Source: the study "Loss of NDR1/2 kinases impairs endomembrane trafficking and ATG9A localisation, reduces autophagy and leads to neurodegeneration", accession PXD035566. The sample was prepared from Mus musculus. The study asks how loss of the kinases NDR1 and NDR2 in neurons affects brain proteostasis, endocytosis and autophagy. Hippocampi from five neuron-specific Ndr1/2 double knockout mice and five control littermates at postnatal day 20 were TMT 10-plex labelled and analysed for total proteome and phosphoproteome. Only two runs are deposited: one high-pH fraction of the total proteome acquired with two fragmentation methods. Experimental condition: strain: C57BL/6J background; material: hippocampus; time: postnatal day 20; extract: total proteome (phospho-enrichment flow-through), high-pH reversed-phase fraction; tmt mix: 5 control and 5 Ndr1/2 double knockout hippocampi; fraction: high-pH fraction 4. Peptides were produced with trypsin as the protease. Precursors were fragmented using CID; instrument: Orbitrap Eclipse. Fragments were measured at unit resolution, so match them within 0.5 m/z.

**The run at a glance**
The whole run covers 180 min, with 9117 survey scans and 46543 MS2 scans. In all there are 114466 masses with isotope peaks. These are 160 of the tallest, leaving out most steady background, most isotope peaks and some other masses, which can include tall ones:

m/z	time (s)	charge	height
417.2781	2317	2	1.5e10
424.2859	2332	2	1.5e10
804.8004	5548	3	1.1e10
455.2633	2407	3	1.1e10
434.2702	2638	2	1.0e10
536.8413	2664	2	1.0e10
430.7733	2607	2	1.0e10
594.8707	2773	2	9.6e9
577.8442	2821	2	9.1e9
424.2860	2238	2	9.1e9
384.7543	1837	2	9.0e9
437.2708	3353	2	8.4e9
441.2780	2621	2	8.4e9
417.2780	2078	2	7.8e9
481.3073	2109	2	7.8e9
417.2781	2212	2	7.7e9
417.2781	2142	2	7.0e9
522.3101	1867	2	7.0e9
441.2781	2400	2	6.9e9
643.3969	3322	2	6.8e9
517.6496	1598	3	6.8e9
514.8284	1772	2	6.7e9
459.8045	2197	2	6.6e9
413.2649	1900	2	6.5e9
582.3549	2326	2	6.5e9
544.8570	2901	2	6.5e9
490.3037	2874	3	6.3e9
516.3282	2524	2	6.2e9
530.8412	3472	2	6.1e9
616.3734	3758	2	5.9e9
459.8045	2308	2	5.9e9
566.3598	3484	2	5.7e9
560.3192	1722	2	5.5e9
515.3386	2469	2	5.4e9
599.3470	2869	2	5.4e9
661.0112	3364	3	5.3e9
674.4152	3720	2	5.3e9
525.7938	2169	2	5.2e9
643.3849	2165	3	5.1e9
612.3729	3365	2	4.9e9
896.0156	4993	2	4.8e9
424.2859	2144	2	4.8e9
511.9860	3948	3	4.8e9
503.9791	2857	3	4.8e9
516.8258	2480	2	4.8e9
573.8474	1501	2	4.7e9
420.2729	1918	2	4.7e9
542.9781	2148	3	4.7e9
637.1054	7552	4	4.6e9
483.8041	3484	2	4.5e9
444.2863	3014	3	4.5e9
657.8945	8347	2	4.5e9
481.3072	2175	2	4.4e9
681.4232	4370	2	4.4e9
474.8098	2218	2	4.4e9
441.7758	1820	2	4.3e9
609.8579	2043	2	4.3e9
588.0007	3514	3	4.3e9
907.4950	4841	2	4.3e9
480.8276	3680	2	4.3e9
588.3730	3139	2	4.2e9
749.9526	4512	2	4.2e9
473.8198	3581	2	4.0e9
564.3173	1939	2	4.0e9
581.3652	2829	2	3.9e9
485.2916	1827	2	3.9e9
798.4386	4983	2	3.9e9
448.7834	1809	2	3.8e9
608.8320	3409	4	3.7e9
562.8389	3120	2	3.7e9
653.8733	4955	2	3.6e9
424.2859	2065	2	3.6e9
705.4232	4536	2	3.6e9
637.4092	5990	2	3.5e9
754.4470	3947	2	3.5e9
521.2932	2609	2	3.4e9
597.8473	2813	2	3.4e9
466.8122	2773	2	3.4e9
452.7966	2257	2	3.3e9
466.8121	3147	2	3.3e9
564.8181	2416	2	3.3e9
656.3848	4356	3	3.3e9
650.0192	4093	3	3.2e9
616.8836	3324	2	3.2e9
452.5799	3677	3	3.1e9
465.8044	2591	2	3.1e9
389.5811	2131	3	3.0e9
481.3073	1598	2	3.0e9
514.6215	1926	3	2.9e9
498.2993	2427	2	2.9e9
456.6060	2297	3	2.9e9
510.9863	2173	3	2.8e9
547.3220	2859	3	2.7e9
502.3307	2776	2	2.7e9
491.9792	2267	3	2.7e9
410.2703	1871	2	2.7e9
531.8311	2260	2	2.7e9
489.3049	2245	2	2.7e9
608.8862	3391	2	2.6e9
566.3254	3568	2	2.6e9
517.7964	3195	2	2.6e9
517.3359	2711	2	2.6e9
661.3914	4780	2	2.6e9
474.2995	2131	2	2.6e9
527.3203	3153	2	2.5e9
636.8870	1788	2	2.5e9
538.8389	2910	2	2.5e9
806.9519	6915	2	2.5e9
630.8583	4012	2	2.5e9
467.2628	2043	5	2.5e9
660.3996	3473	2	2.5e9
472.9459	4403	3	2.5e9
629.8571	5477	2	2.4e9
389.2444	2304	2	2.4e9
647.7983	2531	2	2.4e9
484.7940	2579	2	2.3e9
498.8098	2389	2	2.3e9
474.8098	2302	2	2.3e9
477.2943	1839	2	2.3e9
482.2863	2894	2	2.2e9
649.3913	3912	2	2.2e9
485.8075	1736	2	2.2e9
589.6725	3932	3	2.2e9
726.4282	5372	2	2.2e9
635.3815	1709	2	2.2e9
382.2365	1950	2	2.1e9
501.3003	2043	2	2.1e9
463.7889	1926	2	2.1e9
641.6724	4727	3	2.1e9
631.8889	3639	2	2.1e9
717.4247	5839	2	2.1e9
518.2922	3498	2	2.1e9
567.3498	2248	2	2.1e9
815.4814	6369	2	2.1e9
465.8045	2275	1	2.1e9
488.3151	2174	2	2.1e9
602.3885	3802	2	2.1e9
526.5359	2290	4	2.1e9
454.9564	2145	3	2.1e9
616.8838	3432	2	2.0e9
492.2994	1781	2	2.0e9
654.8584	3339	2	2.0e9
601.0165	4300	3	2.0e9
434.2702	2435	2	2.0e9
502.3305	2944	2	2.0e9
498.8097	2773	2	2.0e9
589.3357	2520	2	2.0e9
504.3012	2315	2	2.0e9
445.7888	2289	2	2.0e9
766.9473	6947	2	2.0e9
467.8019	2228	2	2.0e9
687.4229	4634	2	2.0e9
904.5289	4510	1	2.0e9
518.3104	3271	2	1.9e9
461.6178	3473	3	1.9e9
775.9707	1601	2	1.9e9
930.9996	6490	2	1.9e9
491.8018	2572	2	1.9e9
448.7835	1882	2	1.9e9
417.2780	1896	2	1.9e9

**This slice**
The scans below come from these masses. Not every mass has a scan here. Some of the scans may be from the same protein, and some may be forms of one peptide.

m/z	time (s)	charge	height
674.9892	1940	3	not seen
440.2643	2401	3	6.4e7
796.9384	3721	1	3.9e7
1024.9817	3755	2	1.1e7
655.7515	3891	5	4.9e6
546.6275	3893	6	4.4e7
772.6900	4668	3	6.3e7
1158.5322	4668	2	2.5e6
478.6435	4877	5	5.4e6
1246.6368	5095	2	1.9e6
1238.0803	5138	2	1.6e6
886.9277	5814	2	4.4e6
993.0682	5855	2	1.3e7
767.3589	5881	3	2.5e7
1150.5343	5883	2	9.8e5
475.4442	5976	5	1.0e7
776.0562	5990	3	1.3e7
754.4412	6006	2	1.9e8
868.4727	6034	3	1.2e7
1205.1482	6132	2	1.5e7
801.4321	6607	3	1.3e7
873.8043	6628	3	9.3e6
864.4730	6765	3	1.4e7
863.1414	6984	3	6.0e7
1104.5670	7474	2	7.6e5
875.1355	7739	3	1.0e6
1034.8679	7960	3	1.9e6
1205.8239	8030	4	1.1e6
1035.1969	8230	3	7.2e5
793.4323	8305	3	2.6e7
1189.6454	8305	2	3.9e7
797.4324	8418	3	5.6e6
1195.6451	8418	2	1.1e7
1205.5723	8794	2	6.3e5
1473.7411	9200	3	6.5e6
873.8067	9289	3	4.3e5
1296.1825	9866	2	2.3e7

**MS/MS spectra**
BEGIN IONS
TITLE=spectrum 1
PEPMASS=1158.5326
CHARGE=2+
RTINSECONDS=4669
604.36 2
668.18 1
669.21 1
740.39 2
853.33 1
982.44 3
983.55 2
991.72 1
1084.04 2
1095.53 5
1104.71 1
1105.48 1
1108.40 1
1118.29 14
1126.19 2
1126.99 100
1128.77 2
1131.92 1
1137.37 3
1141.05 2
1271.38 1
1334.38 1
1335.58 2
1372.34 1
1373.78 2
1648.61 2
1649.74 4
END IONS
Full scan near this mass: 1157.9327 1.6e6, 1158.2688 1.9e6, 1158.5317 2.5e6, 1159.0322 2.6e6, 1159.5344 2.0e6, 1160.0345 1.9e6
Assigned peaks: b7 982.44 | b7+i 983.55
Best hit: (tmt)-THNSALEYNIFEGM(ox)EC(cam)R
Match probability: 90%

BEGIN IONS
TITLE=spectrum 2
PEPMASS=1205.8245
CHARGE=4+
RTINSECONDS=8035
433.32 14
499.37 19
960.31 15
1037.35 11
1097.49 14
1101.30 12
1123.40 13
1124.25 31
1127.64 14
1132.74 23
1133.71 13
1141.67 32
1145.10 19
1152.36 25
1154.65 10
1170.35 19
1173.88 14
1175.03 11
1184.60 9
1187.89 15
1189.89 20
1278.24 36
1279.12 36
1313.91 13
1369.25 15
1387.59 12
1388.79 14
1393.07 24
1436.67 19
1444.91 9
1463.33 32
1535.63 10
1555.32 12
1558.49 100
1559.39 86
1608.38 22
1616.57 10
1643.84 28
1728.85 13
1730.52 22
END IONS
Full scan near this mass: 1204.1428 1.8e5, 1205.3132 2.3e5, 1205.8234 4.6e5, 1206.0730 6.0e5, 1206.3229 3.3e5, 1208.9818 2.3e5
Assigned peaks: y2 433.32 | y12 1616.57 | y13 1730.52 | y17²⁺ 1101.30 | y21²⁺ 1278.24 | y22²⁺ 1313.91 | b7 960.31 | b11 1387.59 | b18²⁺ 1132.74 | y11-NH3 1436.67 | b26-H2O²⁺ 1535.63
Best hit: (tmt)-GSDWLGDQDAIHYM(ox)TEQAPASVVELENYGMPFSRTEDGK(tmt) with an M+2 precursor
Match probability: 50%
Alternative assignments: (tmt)-GSDWLGDQDAIH(ox)YMTEQAPASVVELENYGMPFSRTEDGK(tmt) with an M+2 precursor 5%
The peaks do not settle the modification site.

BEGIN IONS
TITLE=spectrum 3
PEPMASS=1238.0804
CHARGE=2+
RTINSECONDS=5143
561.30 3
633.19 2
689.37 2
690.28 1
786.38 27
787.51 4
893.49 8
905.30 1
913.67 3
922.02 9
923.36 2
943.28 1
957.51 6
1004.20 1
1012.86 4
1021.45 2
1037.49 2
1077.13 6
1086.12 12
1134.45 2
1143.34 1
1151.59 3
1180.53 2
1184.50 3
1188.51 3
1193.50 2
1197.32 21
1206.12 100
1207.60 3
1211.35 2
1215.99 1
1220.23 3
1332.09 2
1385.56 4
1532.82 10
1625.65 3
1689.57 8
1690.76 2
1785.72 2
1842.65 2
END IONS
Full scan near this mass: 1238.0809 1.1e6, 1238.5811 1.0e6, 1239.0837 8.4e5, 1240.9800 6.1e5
Assigned peaks: y4 561.30 | y6 689.37 | y7 786.38 | y8 923.36 | y9 1037.49 | y10 1151.59 | y12 1385.56 | y13 1532.82 | y16²⁺ 893.49 | y17²⁺ 922.02 | y18²⁺ 957.51 | y19²⁺ 1021.45 | y20²⁺ 1086.12 | b5 633.19 | b9 943.28 | b15 1689.57 | y20-H2O²⁺ 1077.13 | y7+i 787.51 | b15+i 1690.76
Best hit: (ac)-M(ox)DEQAGPGVFFSNNHPGAGGAK(tmt)
Match probability: 99%

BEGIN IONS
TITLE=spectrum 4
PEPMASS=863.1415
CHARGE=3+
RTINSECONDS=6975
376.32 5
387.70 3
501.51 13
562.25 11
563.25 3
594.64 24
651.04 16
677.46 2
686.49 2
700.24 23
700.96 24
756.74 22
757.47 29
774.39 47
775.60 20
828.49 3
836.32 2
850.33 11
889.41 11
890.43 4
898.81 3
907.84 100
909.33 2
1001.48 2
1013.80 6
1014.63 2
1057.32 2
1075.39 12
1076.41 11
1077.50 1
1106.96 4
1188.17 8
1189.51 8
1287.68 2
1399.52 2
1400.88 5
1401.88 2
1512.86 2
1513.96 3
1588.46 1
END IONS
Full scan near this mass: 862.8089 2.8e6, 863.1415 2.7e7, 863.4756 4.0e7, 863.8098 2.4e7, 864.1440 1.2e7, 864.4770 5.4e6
Assigned peaks: y1 376.32 | y3 562.25 | y4 677.46 | y5 774.39 | y5²⁺ 387.70 | y6 889.41 | y7 1075.39 | y9 1287.68 | y10 1400.88 | y10²⁺ 700.96 | b8 1001.48 | b8²⁺ 501.51 | b11²⁺ 651.04 | b12 1399.52 | b12²⁺ 700.24 | b13 1512.86 | b13²⁺ 756.74 | b14²⁺ 850.33 | b15²⁺ 907.84 | b17²⁺ 1013.80 | b19²⁺ 1106.96 | b10²⁺ or y8²⁺ 594.64 | y3+i 563.25 | y6+i 890.43 | y10+i 1401.88
Best hit: (tmt)-GRISVGSDADLVIWDPDSVK(tmt)
Match probability: 99%

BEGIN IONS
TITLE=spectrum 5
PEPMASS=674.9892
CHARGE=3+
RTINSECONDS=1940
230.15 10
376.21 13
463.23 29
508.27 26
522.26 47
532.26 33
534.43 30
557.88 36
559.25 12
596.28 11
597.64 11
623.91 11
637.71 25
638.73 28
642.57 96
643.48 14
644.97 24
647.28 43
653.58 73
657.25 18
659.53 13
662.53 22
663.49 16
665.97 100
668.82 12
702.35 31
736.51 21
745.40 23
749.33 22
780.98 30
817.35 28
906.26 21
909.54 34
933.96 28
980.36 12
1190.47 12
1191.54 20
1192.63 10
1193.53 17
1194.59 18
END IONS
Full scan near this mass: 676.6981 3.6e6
Assigned peaks: y1 376.21 | y2 463.23 | y3 534.43 | y4 662.53 | y5 749.33 | y6 909.54 | y7 980.36 | y8²⁺ 559.25 | y12²⁺ 817.35 | b5 906.26 | b6²⁺ 522.26 | b7²⁺ 557.88 | b8²⁺ 637.71 | b10²⁺ 745.40 | b11²⁺ 780.98 | b10-H2O²⁺ 736.51
Best hit: (tmt)-C(cam)QLC(cam)DHAC(cam)SQASK(tmt)
Match probability: 99%

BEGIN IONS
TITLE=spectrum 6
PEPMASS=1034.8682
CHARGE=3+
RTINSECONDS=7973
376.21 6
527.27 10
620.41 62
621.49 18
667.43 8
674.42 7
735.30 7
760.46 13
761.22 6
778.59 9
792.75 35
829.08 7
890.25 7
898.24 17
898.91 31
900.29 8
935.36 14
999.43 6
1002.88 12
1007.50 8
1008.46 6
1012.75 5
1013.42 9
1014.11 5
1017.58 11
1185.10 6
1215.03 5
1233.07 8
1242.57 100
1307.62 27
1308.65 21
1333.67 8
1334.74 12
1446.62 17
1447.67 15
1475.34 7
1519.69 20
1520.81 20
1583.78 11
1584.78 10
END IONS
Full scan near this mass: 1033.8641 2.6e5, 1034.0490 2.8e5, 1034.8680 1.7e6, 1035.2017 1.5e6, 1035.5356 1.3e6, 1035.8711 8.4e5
Assigned peaks: y1 376.21 | y3 620.41 | y4 735.30 | y6 935.36 | y9 1307.62 | y11 1519.69 | y11²⁺ 760.46 | y12²⁺ 829.08 | y15²⁺ 1014.11 | y19²⁺ 1215.03 | b3 527.27 | b4 674.42 | b10 1333.67 | b10²⁺ 667.43 | b11 1446.62 | b12 1583.78 | b12²⁺ 792.75 | b14²⁺ 898.91 | b20²⁺ 1242.57 | b20-H2O²⁺ 1233.07 | y3+i 621.49 | y9+i 1308.65 | b11+i 1447.67 | y11+i 1520.81 | b12+i 1584.78
Best hit: (tmt)-ALLFSNNSQELHPDPFQAEDPFK(tmt)
Match probability: 99%

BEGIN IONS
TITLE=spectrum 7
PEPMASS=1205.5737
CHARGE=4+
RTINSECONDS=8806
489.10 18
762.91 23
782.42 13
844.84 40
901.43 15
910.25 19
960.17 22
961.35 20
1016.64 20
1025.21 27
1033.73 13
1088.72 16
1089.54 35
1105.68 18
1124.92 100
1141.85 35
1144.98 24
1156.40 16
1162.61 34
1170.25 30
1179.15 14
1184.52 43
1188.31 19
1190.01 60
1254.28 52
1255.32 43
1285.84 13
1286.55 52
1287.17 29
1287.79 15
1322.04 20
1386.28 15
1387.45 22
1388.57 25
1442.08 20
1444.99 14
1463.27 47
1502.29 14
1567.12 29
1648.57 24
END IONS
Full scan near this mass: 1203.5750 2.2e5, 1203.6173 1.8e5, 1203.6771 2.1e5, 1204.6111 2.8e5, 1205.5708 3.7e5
Assigned peaks: y21²⁺ 1286.55 | y22²⁺ 1322.04 | y28³⁺ 1144.98 | y32³⁺ 1287.17 | b3 489.10 | b8 1088.72 | b11 1387.45 | b12²⁺ 762.91 | b13²⁺ 844.84 | b14²⁺ 910.25 | b16²⁺ 1025.21 | b18²⁺ 1124.92
Best hit: (tmt)-GSDWLGDQDAIHYMTEQAPASVVELENYGM(ox)PFSRTEDGK(tmt) with an M+1 precursor
Match probability: 65%
Alternative assignments: (tmt)-GSDWLGDQDAIHYMTEQAPASVVELEN(deam)YGM(ox)PFSRTEDGK(tmt) 5%
Deamidation and a 13C precursor both add about 1 Da.

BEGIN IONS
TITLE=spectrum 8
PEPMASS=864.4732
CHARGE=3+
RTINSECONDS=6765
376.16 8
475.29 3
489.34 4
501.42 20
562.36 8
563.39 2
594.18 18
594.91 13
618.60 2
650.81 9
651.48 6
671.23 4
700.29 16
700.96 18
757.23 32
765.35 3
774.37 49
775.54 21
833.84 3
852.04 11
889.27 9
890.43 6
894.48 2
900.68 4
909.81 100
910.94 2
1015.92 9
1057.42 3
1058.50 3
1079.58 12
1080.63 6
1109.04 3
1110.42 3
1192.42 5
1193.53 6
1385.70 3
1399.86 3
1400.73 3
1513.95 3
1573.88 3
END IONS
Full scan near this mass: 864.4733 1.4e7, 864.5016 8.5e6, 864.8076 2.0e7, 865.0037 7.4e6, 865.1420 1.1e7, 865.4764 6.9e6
Against scan 4, this peptide measures about 4.00 Da heavier. Recurring here: that scan's b11²⁺, b12, b12²⁺, b13²⁺, y1, y3, y5 and y6. Shifted by that mass, divided by the ion's charge: that scan's b14²⁺ to 852.04, b15²⁺ to 909.81, b17²⁺ to 1015.92, y7 to 1079.58.
Assigned peaks: y1 376.16 | y2 475.29 | y3 562.36 | y5 774.37 | y6 889.27 | y7 1079.58 | y8 1192.42 | b8²⁺ 501.42 | b10²⁺ 594.18 | b11²⁺ 650.81 | b12 1399.86 | b12²⁺ 700.29 | b13²⁺ 757.23 | b14²⁺ 852.04 | b15²⁺ 909.81 | b17²⁺ 1015.92 | y3+i 563.39 | y5+i 775.54 | y6+i 890.43 | y7+i 1080.63 | b12+i 1400.73
Best hit: (tmt)-GRISVGSDADLVIW(kyn)DPDSVK(tmt)
Match probability: 90%

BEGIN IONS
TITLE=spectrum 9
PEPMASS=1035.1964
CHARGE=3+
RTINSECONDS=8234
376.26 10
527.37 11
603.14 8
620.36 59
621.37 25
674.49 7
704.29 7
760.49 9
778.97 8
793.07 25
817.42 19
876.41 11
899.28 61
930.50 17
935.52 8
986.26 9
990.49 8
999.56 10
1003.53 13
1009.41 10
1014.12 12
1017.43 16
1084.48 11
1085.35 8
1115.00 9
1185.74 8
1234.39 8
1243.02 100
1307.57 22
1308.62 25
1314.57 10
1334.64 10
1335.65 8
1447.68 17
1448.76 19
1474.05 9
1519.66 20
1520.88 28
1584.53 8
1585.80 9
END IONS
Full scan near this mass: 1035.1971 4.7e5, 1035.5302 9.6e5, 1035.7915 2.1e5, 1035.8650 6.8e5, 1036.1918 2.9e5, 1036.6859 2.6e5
Against scan 6, the neutral mass is about 0.98 Da heavier. Shared peaks include scan 6's b20²⁺, y1, y3, y6, y9, y11, y11²⁺ and y15²⁺.
Assigned peaks: y1 376.26 | y3 620.36 | y6 935.52 | y9 1307.57 | y11 1519.66 | y11²⁺ 760.49 | y15²⁺ 1014.12 | y17²⁺ 1115.00 | b3 527.37 | b4 674.49 | b6 876.41 | b7 990.49 | b10 1334.64 | b11 1447.68 | b12²⁺ 793.07 | b14²⁺ 899.28 | b20²⁺ 1243.02 | y3+i 621.37 | b10+i 1335.65 | b11+i 1448.76
Best hit: (tmt)-ALLFSN(deam)NSQELHPDPFQAEDPFK(tmt)
Match probability: 65%
Alternative assignments: (tmt)-ALLFSNN(deam)SQELHPDPFQAEDPFK(tmt) 30%
The peaks do not settle the modification site.

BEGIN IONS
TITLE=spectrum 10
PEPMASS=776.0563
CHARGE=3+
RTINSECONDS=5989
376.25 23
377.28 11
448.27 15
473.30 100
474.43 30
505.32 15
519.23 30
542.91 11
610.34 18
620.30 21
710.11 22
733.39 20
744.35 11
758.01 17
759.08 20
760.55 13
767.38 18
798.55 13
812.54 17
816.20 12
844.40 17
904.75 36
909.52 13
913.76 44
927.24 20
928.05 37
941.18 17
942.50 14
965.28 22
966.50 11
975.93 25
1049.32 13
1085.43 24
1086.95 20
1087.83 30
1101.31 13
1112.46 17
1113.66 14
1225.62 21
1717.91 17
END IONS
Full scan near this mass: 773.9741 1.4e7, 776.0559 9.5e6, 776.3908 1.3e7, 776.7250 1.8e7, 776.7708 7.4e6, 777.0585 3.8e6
Assigned peaks: y1 376.25 | y2 473.30 | y3 610.34 | y5 812.54 | y10²⁺ 710.11 | y13²⁺ 904.75 | b2 448.27 | b3 519.23 | b8 1112.46 | b9 1225.62 | b11²⁺ 758.01 | b14²⁺ 927.24 | b15²⁺ or y15²⁺ 975.93 | y2+i 474.43
Best hit: (tmt)-FAAPYEGFIC(cam)ESDHPK(tmt)
Match probability: 99%

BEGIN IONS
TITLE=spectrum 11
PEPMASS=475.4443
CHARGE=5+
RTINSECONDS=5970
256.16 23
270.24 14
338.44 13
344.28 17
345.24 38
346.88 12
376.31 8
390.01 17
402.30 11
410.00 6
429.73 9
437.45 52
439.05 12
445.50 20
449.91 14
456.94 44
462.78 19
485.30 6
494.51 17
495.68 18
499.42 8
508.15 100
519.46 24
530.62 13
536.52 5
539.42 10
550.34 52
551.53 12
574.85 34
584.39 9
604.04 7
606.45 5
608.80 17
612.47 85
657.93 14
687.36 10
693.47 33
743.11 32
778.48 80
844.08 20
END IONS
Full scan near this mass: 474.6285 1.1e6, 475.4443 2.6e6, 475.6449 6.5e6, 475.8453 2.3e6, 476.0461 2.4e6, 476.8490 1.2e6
Assigned peaks: y2 338.44 | y3 437.45 | y4 550.34 | y5 687.36 | y5²⁺ 344.28 | y6²⁺ 410.00 | y7²⁺ 445.50 | y9²⁺ 530.62 | y10²⁺ 604.04 | y13³⁺ 536.52 | y14³⁺ 574.85 | y15³⁺ 612.47 | b1 345.24 | b2 402.30 | b3 539.42 | b3²⁺ 270.24 | b8²⁺ 584.39 | b9²⁺ 657.93 | b10²⁺ 693.47 | b11²⁺ 743.11 | b12²⁺ 778.48 | b13²⁺ 844.08 | y4+i 551.53
Best hit: (tmt)-DGHLDRDEFAVAMHLVYR
Match probability: 99%

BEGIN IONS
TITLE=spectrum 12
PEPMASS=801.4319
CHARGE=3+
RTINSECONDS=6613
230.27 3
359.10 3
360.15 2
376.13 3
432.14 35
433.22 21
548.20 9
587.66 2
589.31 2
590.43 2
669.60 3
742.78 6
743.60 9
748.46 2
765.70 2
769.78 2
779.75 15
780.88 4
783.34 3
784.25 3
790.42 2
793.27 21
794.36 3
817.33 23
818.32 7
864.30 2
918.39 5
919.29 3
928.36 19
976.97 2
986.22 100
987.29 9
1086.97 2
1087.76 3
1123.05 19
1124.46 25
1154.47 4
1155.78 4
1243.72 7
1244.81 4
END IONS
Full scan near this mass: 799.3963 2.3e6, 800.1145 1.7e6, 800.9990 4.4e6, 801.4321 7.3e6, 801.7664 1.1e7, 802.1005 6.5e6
Assigned peaks: y1 376.13 | y2 433.22 | y3 548.20 | y6 817.33 | y7²⁺ 587.66 | y9²⁺ 742.78 | y13²⁺ 986.22 | b2 432.14 | b6 918.39 | b9²⁺ 793.27 | y1-NH3 359.10 | b12²⁺ or y12-H2O²⁺ 928.36 | y6+i 818.32 | b6+i 919.29
Best hit: (tmt)-SDPFLEFYK(tmt)PGDDGK(tmt)
Match probability: 99%

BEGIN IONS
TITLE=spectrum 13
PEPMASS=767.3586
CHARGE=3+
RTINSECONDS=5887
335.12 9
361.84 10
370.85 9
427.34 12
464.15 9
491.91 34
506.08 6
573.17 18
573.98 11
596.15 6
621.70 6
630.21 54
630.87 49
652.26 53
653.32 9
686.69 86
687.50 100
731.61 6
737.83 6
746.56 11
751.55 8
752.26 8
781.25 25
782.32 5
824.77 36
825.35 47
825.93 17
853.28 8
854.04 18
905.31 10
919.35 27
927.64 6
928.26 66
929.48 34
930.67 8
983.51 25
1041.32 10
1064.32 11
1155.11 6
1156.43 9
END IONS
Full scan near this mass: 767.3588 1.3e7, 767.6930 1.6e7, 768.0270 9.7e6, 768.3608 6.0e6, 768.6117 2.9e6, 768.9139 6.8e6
Assigned peaks: y2 335.12 | y3 464.15 | y5 652.26 | y6 781.25 | y7 928.26 | y8 1041.32 | b5²⁺ 370.85 | b6²⁺ 427.34 | b7²⁺ 491.91 | b8²⁺ 573.17 | b9²⁺ 630.21 | b10²⁺ 686.69 | b12²⁺ 825.35 | b14²⁺ 919.35 | b15²⁺ 983.51 | b11-H2O²⁺ 751.55 | y5+i 653.32 | y6+i 782.32
Best hit: (tmt)-THNSALEYNIFEGMEC(cam)R
Match probability: 99%

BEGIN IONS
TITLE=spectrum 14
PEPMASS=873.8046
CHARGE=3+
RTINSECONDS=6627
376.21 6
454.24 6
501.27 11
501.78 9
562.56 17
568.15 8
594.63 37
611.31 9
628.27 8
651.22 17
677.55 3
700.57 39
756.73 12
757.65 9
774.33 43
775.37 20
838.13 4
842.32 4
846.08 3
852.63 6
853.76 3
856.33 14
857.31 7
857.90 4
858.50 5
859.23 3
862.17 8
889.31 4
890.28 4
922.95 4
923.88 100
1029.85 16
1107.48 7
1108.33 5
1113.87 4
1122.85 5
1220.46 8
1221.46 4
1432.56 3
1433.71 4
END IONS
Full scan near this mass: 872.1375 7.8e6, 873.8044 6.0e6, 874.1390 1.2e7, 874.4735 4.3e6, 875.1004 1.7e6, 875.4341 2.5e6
Against scan 4, the neutral mass is about 31.99 Da heavier. Recurring here: that scan's b8²⁺, b11²⁺, b12²⁺, b13²⁺, y1, y3, y4 and y6. Shifted by that mass, divided by the ion's charge: that scan's b15²⁺ to 923.88, b17²⁺ to 1029.85, b19²⁺ to 1122.85, y7 to 1107.48, y10 to 1432.56.
Assigned peaks: y1 376.21 | y3 562.56 | y4 677.55 | y6 889.31 | y7 1107.48 | y8 1220.46 | y8²⁺ 611.31 | y10 1432.56 | b8²⁺ 501.27 | b10²⁺ 594.63 | b11²⁺ 651.22 | b12²⁺ 700.57 | b13²⁺ 756.73 | b15²⁺ 923.88 | b17²⁺ 1029.85 | b19²⁺ 1122.85 | y5 or y11²⁺ 774.33 | y7+i 1108.33 | y8+i 1221.46 | y10+i 1433.71
Best hit: (tmt)-GRISVGSDADLVIW(diox)DPDSVK(tmt)
Match probability: 90%

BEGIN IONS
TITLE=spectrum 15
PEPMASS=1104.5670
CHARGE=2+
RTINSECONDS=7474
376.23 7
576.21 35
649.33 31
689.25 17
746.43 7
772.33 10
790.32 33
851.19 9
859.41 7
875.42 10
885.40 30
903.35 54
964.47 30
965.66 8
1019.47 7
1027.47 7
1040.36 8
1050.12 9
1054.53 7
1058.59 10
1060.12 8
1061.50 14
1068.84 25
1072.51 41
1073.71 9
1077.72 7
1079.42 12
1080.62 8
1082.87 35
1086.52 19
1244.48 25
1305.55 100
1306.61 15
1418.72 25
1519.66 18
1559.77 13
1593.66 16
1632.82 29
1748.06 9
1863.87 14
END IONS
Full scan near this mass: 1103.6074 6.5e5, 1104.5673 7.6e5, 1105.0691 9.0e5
Assigned peaks: y1 376.23 | y3 649.33 | y5 851.19 | y6 964.47 | y7 1079.42 | y9 1305.55 | y10 1418.72 | y11 1519.66 | y12 1632.82 | b3 576.21 | b4 689.25 | b5 790.32 | b6 903.35 | b9 1244.48 | b12 1559.77 | y4-H2O 746.43 | y7-H2O 1061.50 | b5-H2O 772.33 | b6-H2O 885.40 | a6 875.42 | y6+i 965.66 | y9+i 1306.61
Best hit: (tmt)-C(cam)ADLTLPEDISDLC(cam)K(tmt)
Match probability: 99%

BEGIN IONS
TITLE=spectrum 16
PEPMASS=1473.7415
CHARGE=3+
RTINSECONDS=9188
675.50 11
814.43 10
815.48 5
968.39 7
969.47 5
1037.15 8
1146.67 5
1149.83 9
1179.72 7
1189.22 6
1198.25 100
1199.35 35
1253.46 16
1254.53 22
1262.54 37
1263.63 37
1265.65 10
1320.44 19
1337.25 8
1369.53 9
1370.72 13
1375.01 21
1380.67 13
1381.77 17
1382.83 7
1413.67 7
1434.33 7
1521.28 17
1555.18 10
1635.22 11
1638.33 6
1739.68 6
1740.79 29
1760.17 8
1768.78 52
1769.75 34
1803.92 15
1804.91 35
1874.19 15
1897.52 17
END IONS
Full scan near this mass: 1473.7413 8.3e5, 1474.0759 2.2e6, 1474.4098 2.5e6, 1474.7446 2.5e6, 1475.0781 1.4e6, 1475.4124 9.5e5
Assigned peaks: y4 675.50 | y9 1146.67 | y11 1380.67 | y16²⁺ 968.39 | y21²⁺ 1262.54 | y23²⁺ 1369.53 | y29²⁺ 1739.68 | y31²⁺ 1803.92 | b7 814.43 | b25²⁺ 1413.67 | y21-H2O²⁺ 1253.46 | b7+i 815.48
Best hit: (ac)-AADISQWAGPLC(cam)LQEVDEPPQHALRVDYAGVTVDELGK(tmt)
Match probability: 60%

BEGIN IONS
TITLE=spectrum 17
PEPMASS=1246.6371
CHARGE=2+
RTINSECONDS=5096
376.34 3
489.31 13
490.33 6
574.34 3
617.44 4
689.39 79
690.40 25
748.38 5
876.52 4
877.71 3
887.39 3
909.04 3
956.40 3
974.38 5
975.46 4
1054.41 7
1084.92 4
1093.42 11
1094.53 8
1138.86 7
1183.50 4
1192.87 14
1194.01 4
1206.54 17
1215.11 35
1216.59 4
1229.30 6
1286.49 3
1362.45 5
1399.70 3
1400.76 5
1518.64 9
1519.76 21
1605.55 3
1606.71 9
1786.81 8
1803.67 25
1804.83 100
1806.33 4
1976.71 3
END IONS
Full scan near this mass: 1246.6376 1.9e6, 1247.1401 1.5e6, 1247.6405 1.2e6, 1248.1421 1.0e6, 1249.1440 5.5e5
Assigned peaks: y2 489.31 | y5 748.38 | y7 876.52 | y9 1093.42 | y10 1206.54 | y13 1518.64 | y16 1803.67 | b4 574.34 | b5 689.39 | b7 887.39 | b8 974.38 | b11 1286.49 | b12 1399.70 | y16-NH3 1786.81 | b8-H2O 956.40 | b9-NH3 1054.41 | y2+i 490.33 | b5+i 690.40 | b8+i 975.46 | y9+i 1094.53
Best hit: (tmt)-SSLGDPTSPSQLGC(cam)GAGSDLK(tmt)
Match probability: 99%

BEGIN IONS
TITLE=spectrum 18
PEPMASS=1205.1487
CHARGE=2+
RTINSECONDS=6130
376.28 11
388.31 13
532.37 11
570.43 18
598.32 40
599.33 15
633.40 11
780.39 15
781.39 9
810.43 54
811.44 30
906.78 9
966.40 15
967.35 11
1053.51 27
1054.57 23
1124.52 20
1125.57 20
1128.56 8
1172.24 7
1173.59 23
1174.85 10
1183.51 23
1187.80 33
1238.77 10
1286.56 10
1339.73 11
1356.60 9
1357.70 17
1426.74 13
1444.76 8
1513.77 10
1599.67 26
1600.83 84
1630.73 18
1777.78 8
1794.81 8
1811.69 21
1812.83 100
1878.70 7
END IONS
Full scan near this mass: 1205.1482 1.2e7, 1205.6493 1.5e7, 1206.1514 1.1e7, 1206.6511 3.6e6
Assigned peaks: y1 376.28 | y3 532.37 | y4 633.40 | y5 780.39 | y9 1124.52 | y14 1599.67 | y16 1811.69 | y16²⁺ 906.78 | b2 388.31 | b4 598.32 | b6 810.43 | b12 1356.60 | y16-NH3 1794.81 | a4 570.43 | y7 or b8-H2O 966.40 | y8 or b9-H2O 1053.51 | b4+i 599.33 | y5+i 781.39 | b6+i 811.44
Best hit: (tmt)-GTPIPDSSSTLASGEFTGVK(tmt)
Match probability: 99%

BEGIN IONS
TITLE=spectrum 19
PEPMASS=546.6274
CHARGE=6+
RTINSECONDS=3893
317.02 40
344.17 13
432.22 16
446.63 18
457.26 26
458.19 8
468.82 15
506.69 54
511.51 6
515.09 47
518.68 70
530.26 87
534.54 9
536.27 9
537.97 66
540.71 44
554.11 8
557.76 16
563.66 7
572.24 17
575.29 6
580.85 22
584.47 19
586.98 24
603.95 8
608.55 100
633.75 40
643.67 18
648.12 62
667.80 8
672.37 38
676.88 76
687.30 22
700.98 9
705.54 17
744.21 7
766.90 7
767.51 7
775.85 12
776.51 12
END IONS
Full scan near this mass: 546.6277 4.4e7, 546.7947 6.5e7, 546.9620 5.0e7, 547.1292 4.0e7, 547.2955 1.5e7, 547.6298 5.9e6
Assigned peaks: y12³⁺ 530.26 | b1 344.17 | b2 457.26 | b3 572.24 | b4 687.30 | b5 744.21 | b12²⁺ 775.85 | b12-H2O²⁺ 766.90 | b2+i 458.19
Best hit: (tmt)-NIDDGTSDRPYSHALVAGIDRYPRK(tmt)
Match probability: 90%

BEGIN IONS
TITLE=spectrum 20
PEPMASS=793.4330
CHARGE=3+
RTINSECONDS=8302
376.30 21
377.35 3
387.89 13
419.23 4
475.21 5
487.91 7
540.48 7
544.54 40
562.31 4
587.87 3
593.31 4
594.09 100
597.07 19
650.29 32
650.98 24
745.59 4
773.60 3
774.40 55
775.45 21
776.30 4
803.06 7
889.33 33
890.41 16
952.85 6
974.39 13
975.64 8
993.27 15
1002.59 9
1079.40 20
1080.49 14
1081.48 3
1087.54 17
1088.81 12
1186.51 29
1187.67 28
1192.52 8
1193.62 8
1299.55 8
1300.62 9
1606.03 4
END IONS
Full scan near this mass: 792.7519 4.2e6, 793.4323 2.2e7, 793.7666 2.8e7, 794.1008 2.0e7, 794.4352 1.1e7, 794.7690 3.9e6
Compared with scan 8, this peptide measures about 213.12 Da lighter. Recurring here: scan 8's y1, y2, y3, y5, y6, y7 and y8. Shifted by that mass, divided by the ion's charge: scan 8's b11²⁺ to 544.54 (b9²⁺ here), b12 to 1186.51 (b10 here), b12²⁺ to 594.09 (b10²⁺ here), b13²⁺ to 650.29 (b11²⁺ here), b14²⁺ to 745.59 (b12²⁺ here).
Assigned peaks: y1 376.30 | y2 475.21 | y3 562.31 | y5 774.40 | y5²⁺ 387.89 | y6 889.33 | y7 1079.40 | y8 1192.52 | y8²⁺ 597.07 | b8 974.39 | b9 1087.54 | b9²⁺ 544.54 | b10 1186.51 | b10²⁺ 594.09 | b11 1299.55 | b11²⁺ 650.29 | b12²⁺ 745.59 | b13²⁺ 803.06 | b16²⁺ 952.85 | y1+i 377.35 | y5+i 775.45 | y6+i 890.41 | y7+i 1080.49 | y8+i 1193.62
Best hit: (tmt)-ISVGSDADLVIW(kyn)DPDSVK(tmt)
Match probability: 90%

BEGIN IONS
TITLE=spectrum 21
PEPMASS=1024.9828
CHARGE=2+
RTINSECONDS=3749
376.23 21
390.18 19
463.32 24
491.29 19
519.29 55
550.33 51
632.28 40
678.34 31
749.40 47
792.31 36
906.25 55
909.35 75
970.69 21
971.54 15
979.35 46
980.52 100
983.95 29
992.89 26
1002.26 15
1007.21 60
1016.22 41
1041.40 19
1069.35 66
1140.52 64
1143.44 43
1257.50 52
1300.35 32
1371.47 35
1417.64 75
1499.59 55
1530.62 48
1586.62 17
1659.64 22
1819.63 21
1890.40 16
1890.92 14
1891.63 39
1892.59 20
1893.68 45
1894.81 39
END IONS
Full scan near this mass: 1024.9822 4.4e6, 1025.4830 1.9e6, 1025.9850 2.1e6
Assigned peaks: y1 376.23 | y2 463.32 | y3 550.33 | y4 678.34 | y5 749.40 | y6 909.35 | y7 980.52 | y8 1143.44 | y9 1257.50 | y10 1417.64 | y11 1530.62 | y12 1659.64 | b1 390.18 | b2 519.29 | b3 632.28 | b4 792.31 | b5 906.25 | b6 1069.35 | b7 1140.52 | b8 1300.35 | b9 1371.47 | b10 1499.59 | b11 1586.62 | a2 491.29 | a6 1041.40 | parent-H2O²⁺ 1016.22
Best hit: (tmt)-C(cam)ELC(cam)NYAC(cam)AQSSK(tmt)
Match probability: 99%

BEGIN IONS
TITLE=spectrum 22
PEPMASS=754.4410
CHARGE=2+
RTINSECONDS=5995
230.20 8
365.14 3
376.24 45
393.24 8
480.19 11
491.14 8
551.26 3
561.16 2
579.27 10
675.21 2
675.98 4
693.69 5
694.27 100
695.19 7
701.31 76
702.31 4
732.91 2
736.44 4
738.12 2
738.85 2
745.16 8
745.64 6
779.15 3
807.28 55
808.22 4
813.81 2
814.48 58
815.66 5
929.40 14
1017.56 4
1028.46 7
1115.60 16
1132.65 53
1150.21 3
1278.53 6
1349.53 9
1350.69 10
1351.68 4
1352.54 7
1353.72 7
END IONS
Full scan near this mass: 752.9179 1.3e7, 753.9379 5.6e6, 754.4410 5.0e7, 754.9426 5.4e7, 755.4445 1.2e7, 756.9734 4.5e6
Assigned peaks: y1 376.24 | y2 491.14 | y4 701.31 | y5 814.48 | y6 929.40 | y7 1028.46 | y8 1115.60 | b1 393.24 | b2 480.19 | b3 579.27 | b4 694.27 | b5 807.28 | b7 1017.56 | b8 1132.65 | b3-H2O 561.16 | a1 365.14 | a3 551.26 | parent-H2O²⁺ 745.16 | b4+i 695.19 | y4+i 702.31 | b5+i 808.22 | y5+i 815.66
Best hit: (tmt)-YSVDIPLDK(tmt)
Match probability: 99%

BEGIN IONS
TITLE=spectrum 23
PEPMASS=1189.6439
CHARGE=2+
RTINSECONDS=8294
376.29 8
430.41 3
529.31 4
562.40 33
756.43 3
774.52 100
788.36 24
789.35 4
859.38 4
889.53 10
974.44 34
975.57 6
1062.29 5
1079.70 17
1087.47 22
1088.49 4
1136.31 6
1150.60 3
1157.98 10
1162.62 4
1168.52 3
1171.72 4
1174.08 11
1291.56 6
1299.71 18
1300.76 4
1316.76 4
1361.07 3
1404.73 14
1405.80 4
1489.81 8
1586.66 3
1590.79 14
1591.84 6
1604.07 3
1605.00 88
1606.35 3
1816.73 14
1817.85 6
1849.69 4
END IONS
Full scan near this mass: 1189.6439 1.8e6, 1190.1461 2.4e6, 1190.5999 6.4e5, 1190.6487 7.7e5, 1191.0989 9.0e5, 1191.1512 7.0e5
Same neutral mass as scan 20, at another charge and at about the same time. The peaks in common include that scan's b8, b9, b11, y1, y3, y5, y6 and y7.
Assigned peaks: y1 376.29 | y3 562.40 | y5 774.52 | y6 889.53 | y7 1079.70 | y9 1291.56 | y10 1404.73 | y12 1590.79 | b2 430.41 | b3 529.31 | b6 788.36 | b7 859.38 | b8 974.44 | b9 1087.47 | b11 1299.71 | b12 1489.81 | b13 1605.00 | b15 1816.73 | y5-H2O 756.43 | b10-H2O 1168.52 | b13-H2O 1586.66 | b6+i 789.35 | b8+i 975.57 | b9+i 1088.49 | b11+i 1300.76 | y10+i 1405.80 | y12+i 1591.84 | b15+i 1817.85
Best hit: (tmt)-ISVGSDADLVIW(kyn)DPDSVK(tmt)
Match probability: 90%

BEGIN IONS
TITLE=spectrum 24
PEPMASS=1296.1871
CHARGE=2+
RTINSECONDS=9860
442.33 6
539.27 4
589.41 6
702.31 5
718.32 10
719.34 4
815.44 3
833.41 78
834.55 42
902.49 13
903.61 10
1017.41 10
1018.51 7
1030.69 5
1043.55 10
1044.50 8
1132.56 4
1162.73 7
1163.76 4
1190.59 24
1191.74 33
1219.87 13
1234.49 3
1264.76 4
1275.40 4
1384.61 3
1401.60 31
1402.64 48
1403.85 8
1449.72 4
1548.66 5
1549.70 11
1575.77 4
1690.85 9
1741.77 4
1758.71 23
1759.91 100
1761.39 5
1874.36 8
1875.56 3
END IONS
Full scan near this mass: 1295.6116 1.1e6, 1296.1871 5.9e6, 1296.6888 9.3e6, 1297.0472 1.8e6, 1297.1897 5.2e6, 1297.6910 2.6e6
Assigned peaks: y2 539.27 | y3 702.31 | y5 902.49 | y6 1017.41 | y7 1132.56 | y10 1401.60 | y11 1548.66 | y13 1758.71 | b2 442.33 | b3 589.41 | b4 718.32 | b5 833.41 | b7 1043.55 | b8 1190.59 | y10-NH3 1384.61 | y13-NH3 1741.77 | a8 1162.73 | b4+i 719.34 | b5+i 834.55 | y5+i 903.61 | y6+i 1018.51 | b7+i 1044.50
Best hit: (tmt)-VLFEDPLFPATDDSLYYK(tmt)
Match probability: 99%

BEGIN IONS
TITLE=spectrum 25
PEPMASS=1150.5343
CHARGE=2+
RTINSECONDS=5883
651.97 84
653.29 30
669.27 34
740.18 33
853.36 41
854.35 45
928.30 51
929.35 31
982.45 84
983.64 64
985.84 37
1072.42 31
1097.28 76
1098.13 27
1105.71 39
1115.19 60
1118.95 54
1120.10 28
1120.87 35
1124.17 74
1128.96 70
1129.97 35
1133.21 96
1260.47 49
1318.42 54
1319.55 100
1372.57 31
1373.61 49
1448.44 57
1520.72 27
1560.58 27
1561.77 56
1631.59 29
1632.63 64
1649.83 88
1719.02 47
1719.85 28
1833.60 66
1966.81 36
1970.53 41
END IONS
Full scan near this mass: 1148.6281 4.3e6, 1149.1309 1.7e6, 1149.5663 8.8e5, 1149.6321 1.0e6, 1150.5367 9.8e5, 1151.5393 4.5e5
Assigned peaks: y7 928.30 | y10 1318.42 | y12 1560.58 | y13 1631.59 | y16²⁺ 985.84 | b4 669.27 | b5 740.18 | b6 853.36 | b7 982.45 | b10 1372.57 | y7+i 929.35 | b7+i 983.64
Best hit: (tmt)-THNSALEYNIFEGMEC(cam)R
Match probability: 99%

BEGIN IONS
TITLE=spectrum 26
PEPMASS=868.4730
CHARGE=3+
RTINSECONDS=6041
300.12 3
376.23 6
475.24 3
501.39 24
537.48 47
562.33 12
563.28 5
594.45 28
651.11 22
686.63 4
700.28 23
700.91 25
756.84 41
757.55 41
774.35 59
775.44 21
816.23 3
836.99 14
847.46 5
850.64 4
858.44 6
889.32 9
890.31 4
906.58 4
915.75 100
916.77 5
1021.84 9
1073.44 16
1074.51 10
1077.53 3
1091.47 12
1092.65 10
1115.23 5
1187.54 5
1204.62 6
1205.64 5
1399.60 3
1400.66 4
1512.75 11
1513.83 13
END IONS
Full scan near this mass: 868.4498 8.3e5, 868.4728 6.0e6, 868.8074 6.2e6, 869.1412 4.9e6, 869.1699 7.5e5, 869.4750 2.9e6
Relative to scan 4, this peptide measures about 15.99 Da heavier. Shared peaks include that scan's b11²⁺, b12, b13, b13²⁺, y1, y3, y5 and y6. Moved by the same mass, divided by the ion's charge: that scan's b15²⁺ to 915.75, b17²⁺ to 1021.84, y7 to 1091.47.
Assigned peaks: y1 376.23 | y2 475.24 | y3 562.33 | y5 774.35 | y6 889.32 | y7 1091.47 | y8 1204.62 | b8²⁺ 501.39 | b10²⁺ 594.45 | b11²⁺ 651.11 | b12 1399.60 | b13 1512.75 | b13²⁺ 756.84 | b15²⁺ 915.75 | b17²⁺ 1021.84 | y7-H2O 1073.44 | y11-H2O 1513.83 | b15-H2O²⁺ 906.58 | y3+i 563.28 | y5+i 775.44 | y6+i 890.31 | y7-H2O+i 1074.51 | y7+i 1092.65 | y8+i 1205.64
Best hit: (tmt)-GRISVGSDADLVIW(ox)DPDSVK(tmt)
Match probability: 90%

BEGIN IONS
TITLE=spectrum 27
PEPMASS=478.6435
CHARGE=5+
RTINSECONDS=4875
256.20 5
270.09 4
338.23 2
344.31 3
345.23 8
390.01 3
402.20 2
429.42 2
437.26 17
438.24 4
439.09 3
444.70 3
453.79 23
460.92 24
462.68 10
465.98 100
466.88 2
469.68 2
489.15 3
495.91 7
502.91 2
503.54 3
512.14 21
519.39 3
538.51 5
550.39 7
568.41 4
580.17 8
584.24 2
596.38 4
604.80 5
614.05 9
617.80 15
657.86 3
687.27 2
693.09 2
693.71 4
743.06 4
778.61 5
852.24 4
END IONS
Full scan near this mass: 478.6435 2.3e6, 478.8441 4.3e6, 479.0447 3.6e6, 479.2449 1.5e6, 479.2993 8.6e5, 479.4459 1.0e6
Against scan 11, the neutral mass is about 16.00 Da heavier. Shared peaks include that scan's b1, b2, b11²⁺, b12²⁺, y2, y3, y4 and y5. Moved by the same mass, divided by the ion's charge: scan 11's y9²⁺ to 538.51, y14³⁺ to 580.17, y15³⁺ to 617.80.
Assigned peaks: y2 338.23 | y3 437.26 | y4 550.39 | y5 687.27 | y9²⁺ 538.51 | y14³⁺ 580.17 | y15³⁺ 617.80 | b1 345.23 | b2 402.20 | b11²⁺ 743.06 | b12²⁺ 778.61 | b14³⁺ 614.05 | b10³⁺ or b6²⁺ 462.68 | y3+i 438.24
Best hit: (tmt)-DGHLDRDEFAVAM(ox)HLVYR
Match probability: 99%

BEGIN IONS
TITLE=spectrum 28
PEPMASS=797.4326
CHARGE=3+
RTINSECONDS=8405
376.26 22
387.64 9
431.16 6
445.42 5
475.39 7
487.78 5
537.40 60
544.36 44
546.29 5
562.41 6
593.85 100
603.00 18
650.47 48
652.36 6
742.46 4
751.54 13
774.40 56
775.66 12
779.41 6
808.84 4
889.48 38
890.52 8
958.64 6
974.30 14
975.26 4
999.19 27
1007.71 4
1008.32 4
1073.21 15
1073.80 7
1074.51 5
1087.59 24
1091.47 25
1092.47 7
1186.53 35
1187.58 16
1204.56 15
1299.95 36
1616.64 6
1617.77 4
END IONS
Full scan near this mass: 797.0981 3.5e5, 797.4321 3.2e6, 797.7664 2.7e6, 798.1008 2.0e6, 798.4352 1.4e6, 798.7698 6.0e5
Compared with scan 26, the neutral mass is about 213.12 Da lighter. Shared peaks include scan 26's y1, y2, y3, y5, y6, y7 and y8. Moved by the same mass, divided by the ion's charge: scan 26's b10²⁺ to 487.78 (b8²⁺ here), b11²⁺ to 544.36 (b9²⁺ here), b12 to 1186.53 (b10 here), b13 to 1299.95 (b11 here), b13²⁺ to 650.47 (b11²⁺ here).
Assigned peaks: y1 376.26 | y2 475.39 | y3 562.41 | y5 774.40 | y5²⁺ 387.64 | y6 889.48 | y6²⁺ 445.42 | y7 1091.47 | y7²⁺ 546.29 | y8 1204.56 | y8²⁺ 603.00 | y9²⁺ 652.36 | b8 974.30 | b8²⁺ 487.78 | b9 1087.59 | b9²⁺ 544.36 | b10 1186.53 | b10²⁺ 593.85 | b11 1299.95 | b11²⁺ 650.47 | b12²⁺ 751.54 | b13 1616.64 | b13²⁺ 808.84 | b16²⁺ 958.64 | b17²⁺ 1008.32 | y7-NH3 1074.51 | b12-H2O²⁺ 742.46 | b17-H2O²⁺ 999.19 | y6+i 890.52 | b8+i 975.26 | y7+i 1092.47 | b10+i 1187.58 | b13+i 1617.77
Best hit: (tmt)-ISVGSDADLVIW(ox)DPDSVK(tmt)
Match probability: 90%

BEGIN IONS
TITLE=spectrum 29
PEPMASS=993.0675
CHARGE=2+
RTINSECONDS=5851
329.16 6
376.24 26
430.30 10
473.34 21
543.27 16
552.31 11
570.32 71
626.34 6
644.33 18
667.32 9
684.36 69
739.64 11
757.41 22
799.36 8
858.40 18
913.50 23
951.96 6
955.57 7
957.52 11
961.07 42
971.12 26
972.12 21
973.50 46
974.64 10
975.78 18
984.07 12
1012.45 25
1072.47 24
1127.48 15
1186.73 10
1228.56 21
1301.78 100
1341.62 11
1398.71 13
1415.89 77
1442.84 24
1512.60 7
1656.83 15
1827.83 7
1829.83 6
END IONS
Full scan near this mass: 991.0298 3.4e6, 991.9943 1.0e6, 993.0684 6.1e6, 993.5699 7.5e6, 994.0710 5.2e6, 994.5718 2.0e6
Assigned peaks: y1 376.24 | y2 473.34 | y3 570.32 | y4 684.36 | y5 799.36 | y6 913.50 | y7 1012.45 | y8 1127.48 | y9 1228.56 | y10 1341.62 | y11 1442.84 | y13 1656.83 | b1 329.16 | b2 430.30 | b3 543.27 | b4 644.33 | b5 757.41 | b6 858.40 | b7 973.50 | b8 1072.47 | b9 1186.73 | b10 1301.78 | b12 1512.60 | y3-H2O 552.31 | y4-NH3 667.32 | b4-H2O 626.34 | b7-H2O 955.57 | b11-NH3 1398.71 | parent-H2O²⁺ 984.07 | b7+i 974.64
Best hit: (tmt)-VTITLTDVNDNPPK(tmt)
Match probability: 99%

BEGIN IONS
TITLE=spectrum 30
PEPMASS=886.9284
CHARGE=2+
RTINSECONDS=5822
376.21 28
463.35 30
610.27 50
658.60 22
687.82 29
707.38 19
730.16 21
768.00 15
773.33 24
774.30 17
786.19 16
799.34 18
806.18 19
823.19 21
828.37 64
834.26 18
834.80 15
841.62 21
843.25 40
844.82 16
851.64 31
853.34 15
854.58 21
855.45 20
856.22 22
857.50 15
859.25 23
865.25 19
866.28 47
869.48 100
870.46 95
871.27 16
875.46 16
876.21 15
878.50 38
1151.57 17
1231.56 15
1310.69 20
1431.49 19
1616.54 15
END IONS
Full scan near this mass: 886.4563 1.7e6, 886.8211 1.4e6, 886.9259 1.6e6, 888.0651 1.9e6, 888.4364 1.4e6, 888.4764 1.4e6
Assigned peaks: y5 707.38 | b5 866.28
Best hit: (tmt)-ISLYC(cam)LSQDEC(cam)R
Match probability: 60%
Alternative assignments: (tmt)-M(ox)FGGSGTSSRPSSNR 5%
The fragments do not clearly separate these candidates.

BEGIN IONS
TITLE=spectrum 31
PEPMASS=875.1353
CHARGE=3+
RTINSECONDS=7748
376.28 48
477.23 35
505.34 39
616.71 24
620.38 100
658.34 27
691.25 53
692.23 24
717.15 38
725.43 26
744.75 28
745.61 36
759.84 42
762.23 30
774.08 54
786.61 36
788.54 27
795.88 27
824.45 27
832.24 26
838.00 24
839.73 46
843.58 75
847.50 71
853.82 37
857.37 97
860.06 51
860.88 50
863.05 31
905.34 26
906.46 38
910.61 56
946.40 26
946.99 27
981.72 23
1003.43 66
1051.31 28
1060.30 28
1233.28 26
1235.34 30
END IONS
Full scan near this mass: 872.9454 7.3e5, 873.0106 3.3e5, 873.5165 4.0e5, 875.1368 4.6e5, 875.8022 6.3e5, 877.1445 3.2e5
Assigned peaks: y1 376.28 | y2 505.34 | y4 691.25 | b4 658.34 | b13²⁺ 759.84 | b14²⁺ 795.88 | b15²⁺ 860.06 | b16²⁺ 910.61 | b19²⁺ 1060.30 | b19-H2O²⁺ 1051.31 | y16²⁺ or y6 905.34 | y4+i 692.23
Best hit: (tmt)-AEIDRAFAEAAGSAETLSVEK(tmt)
Match probability: 90%

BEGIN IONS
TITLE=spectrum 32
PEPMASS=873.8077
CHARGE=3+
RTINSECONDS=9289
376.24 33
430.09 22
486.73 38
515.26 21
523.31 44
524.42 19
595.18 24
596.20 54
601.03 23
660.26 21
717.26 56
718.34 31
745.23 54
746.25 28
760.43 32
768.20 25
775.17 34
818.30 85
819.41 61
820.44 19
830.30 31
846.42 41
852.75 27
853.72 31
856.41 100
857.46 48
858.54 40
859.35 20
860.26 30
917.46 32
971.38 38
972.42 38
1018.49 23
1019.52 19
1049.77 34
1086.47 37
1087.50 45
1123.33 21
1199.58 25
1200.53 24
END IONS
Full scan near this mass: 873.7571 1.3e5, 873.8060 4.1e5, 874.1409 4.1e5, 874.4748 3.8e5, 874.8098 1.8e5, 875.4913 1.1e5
Assigned peaks: y1 376.24 | y2 523.31 | y3 660.26 | y4 717.26 | y5 818.30 | y6 917.46 | y7 1018.49 | b2 430.09 | b7 971.38 | b8 1086.47 | b9 1199.58 | b5 or b11²⁺ 745.23 | y2+i 524.42 | y4+i 718.34
Best hit: (tmt)-ISAEDLIDLC(cam)ELTVTGHFK(tmt)
Match probability: 99%

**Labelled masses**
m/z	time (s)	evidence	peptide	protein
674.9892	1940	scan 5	(tmt)-C(cam)QLC(cam)DHAC(cam)SQASK(tmt)	Bcl11b
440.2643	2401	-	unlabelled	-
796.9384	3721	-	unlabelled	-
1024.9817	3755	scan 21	(tmt)-C(cam)ELC(cam)NYAC(cam)AQSSK(tmt)	Bcl11b (or a close relative)
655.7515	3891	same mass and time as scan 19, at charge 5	(tmt)-NIDDGTSDRPYSHALVAGIDRYPRK(tmt)	Rpl27
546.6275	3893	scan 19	(tmt)-NIDDGTSDRPYSHALVAGIDRYPRK(tmt)	Rpl27
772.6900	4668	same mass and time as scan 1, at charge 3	(tmt)-THNSALEYNIFEGM(ox)EC(cam)R	Dpysl2
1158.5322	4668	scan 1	(tmt)-THNSALEYNIFEGM(ox)EC(cam)R	Dpysl2
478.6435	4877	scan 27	(tmt)-DGHLDRDEFAVAM(ox)HLVYR	Eps15l1
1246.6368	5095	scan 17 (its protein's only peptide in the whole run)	(tmt)-SSLGDPTSPSQLGC(cam)GAGSDLK(tmt)	Mindy2 (rests on one peptide)
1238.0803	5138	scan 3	(ac)-M(ox)DEQAGPGVFFSNNHPGAGGAK(tmt)	Strn
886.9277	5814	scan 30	(tmt)-ISLYC(cam)LSQDEC(cam)R (uncertain)	Plekha5, if the peptide is right
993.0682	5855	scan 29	(tmt)-VTITLTDVNDNPPK(tmt)	Cdh11
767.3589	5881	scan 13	(tmt)-THNSALEYNIFEGMEC(cam)R	Dpysl2
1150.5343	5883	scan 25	(tmt)-THNSALEYNIFEGMEC(cam)R	Dpysl2
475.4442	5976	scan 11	(tmt)-DGHLDRDEFAVAMHLVYR	Eps15l1
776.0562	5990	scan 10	(tmt)-FAAPYEGFIC(cam)ESDHPK(tmt)	Cdh11
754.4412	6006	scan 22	(tmt)-YSVDIPLDK(tmt)	Rpl27
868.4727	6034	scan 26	(tmt)-GRISVGSDADLVIW(ox)DPDSVK(tmt)	Dpysl2
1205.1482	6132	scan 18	(tmt)-GTPIPDSSSTLASGEFTGVK(tmt)	Eps15l1
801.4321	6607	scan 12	(tmt)-SDPFLEFYK(tmt)PGDDGK(tmt)	Cpne2
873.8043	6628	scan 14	(tmt)-GRISVGSDADLVIW(diox)DPDSVK(tmt)	Dpysl2
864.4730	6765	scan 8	(tmt)-GRISVGSDADLVIW(kyn)DPDSVK(tmt)	Dpysl2
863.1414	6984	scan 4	(tmt)-GRISVGSDADLVIWDPDSVK(tmt)	Dpysl2
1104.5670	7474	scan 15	(tmt)-C(cam)ADLTLPEDISDLC(cam)K(tmt)	Tbck
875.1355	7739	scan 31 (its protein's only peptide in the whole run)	(tmt)-AEIDRAFAEAAGSAETLSVEK(tmt)	Plcd1 (rests on one peptide)
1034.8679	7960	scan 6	(tmt)-ALLFSNNSQELHPDPFQAEDPFK(tmt)	Eps15l1
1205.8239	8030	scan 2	(tmt)-GSDWLGDQDAIHYM(ox)TEQAPASVVELENYGMPFSRTEDGK(tmt) with an M+2 precursor (only a guess)	Sdha, if the peptide is right
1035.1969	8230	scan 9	(tmt)-ALLFSN(deam)NSQELHPDPFQAEDPFK(tmt) (site uncertain)	Eps15l1
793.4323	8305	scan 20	(tmt)-ISVGSDADLVIW(kyn)DPDSVK(tmt)	Dpysl2
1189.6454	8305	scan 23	(tmt)-ISVGSDADLVIW(kyn)DPDSVK(tmt)	Dpysl2
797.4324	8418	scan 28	(tmt)-ISVGSDADLVIW(ox)DPDSVK(tmt)	Dpysl2
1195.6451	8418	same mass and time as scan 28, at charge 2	(tmt)-ISVGSDADLVIW(ox)DPDSVK(tmt)	Dpysl2
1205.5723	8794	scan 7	(tmt)-GSDWLGDQDAIHYMTEQAPASVVELENYGM(ox)PFSRTEDGK(tmt) with an M+1 precursor (uncertain)	Sdha, if the peptide is right
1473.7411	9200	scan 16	(ac)-AADISQWAGPLC(cam)LQEVDEPPQHALRVDYAGVTVDELGK(tmt) (uncertain)	Pebp1, if the peptide is right
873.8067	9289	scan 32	(tmt)-ISAEDLIDLC(cam)ELTVTGHFK(tmt)	Tbck
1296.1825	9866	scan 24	(tmt)-VLFEDPLFPATDDSLYYK(tmt)	Capn5

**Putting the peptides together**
- Scans 1, 4, 8, 13, 14, 20, 23, 25, 26 and 28: 3 peptides of Dihydropyrimidinase-related protein 2 (Dpysl2, O08553). These scans cover residues 399-418 and 424-440 of its 572 residues.
- Scans 5 and 21: 2 peptides of B-cell lymphoma/leukemia 11B (Bcl11b, Q99PV8). These scans cover residues 456-468 and 816-828 of its 884 residues. 1 of the peptides could also come from a close relative.
- Scans 6, 9, 11, 18 and 27: 3 peptides of Epidermal growth factor receptor substrate 15-like 1 (Eps15l1, Q60902). These scans cover residues 176-193, 363-382 and 603-625 of its 907 residues.
- Scans 10 and 29: 2 peptides of Cadherin-11 (Cdh11, P55288). These scans cover residues 254-267 and 488-503 of its 796 residues.
- Scans 15 and 32: 2 peptides of TBC domain-containing protein kinase-like protein (Tbck, Q8BM85). These scans cover residues 296-310 and 763-781 of its 893 residues.
- Scans 19 and 22: 2 peptides of Large ribosomal subunit protein eL27 (Rpl27, P61358). These scans cover residues 28-52 and 85-93 of its 136 residues.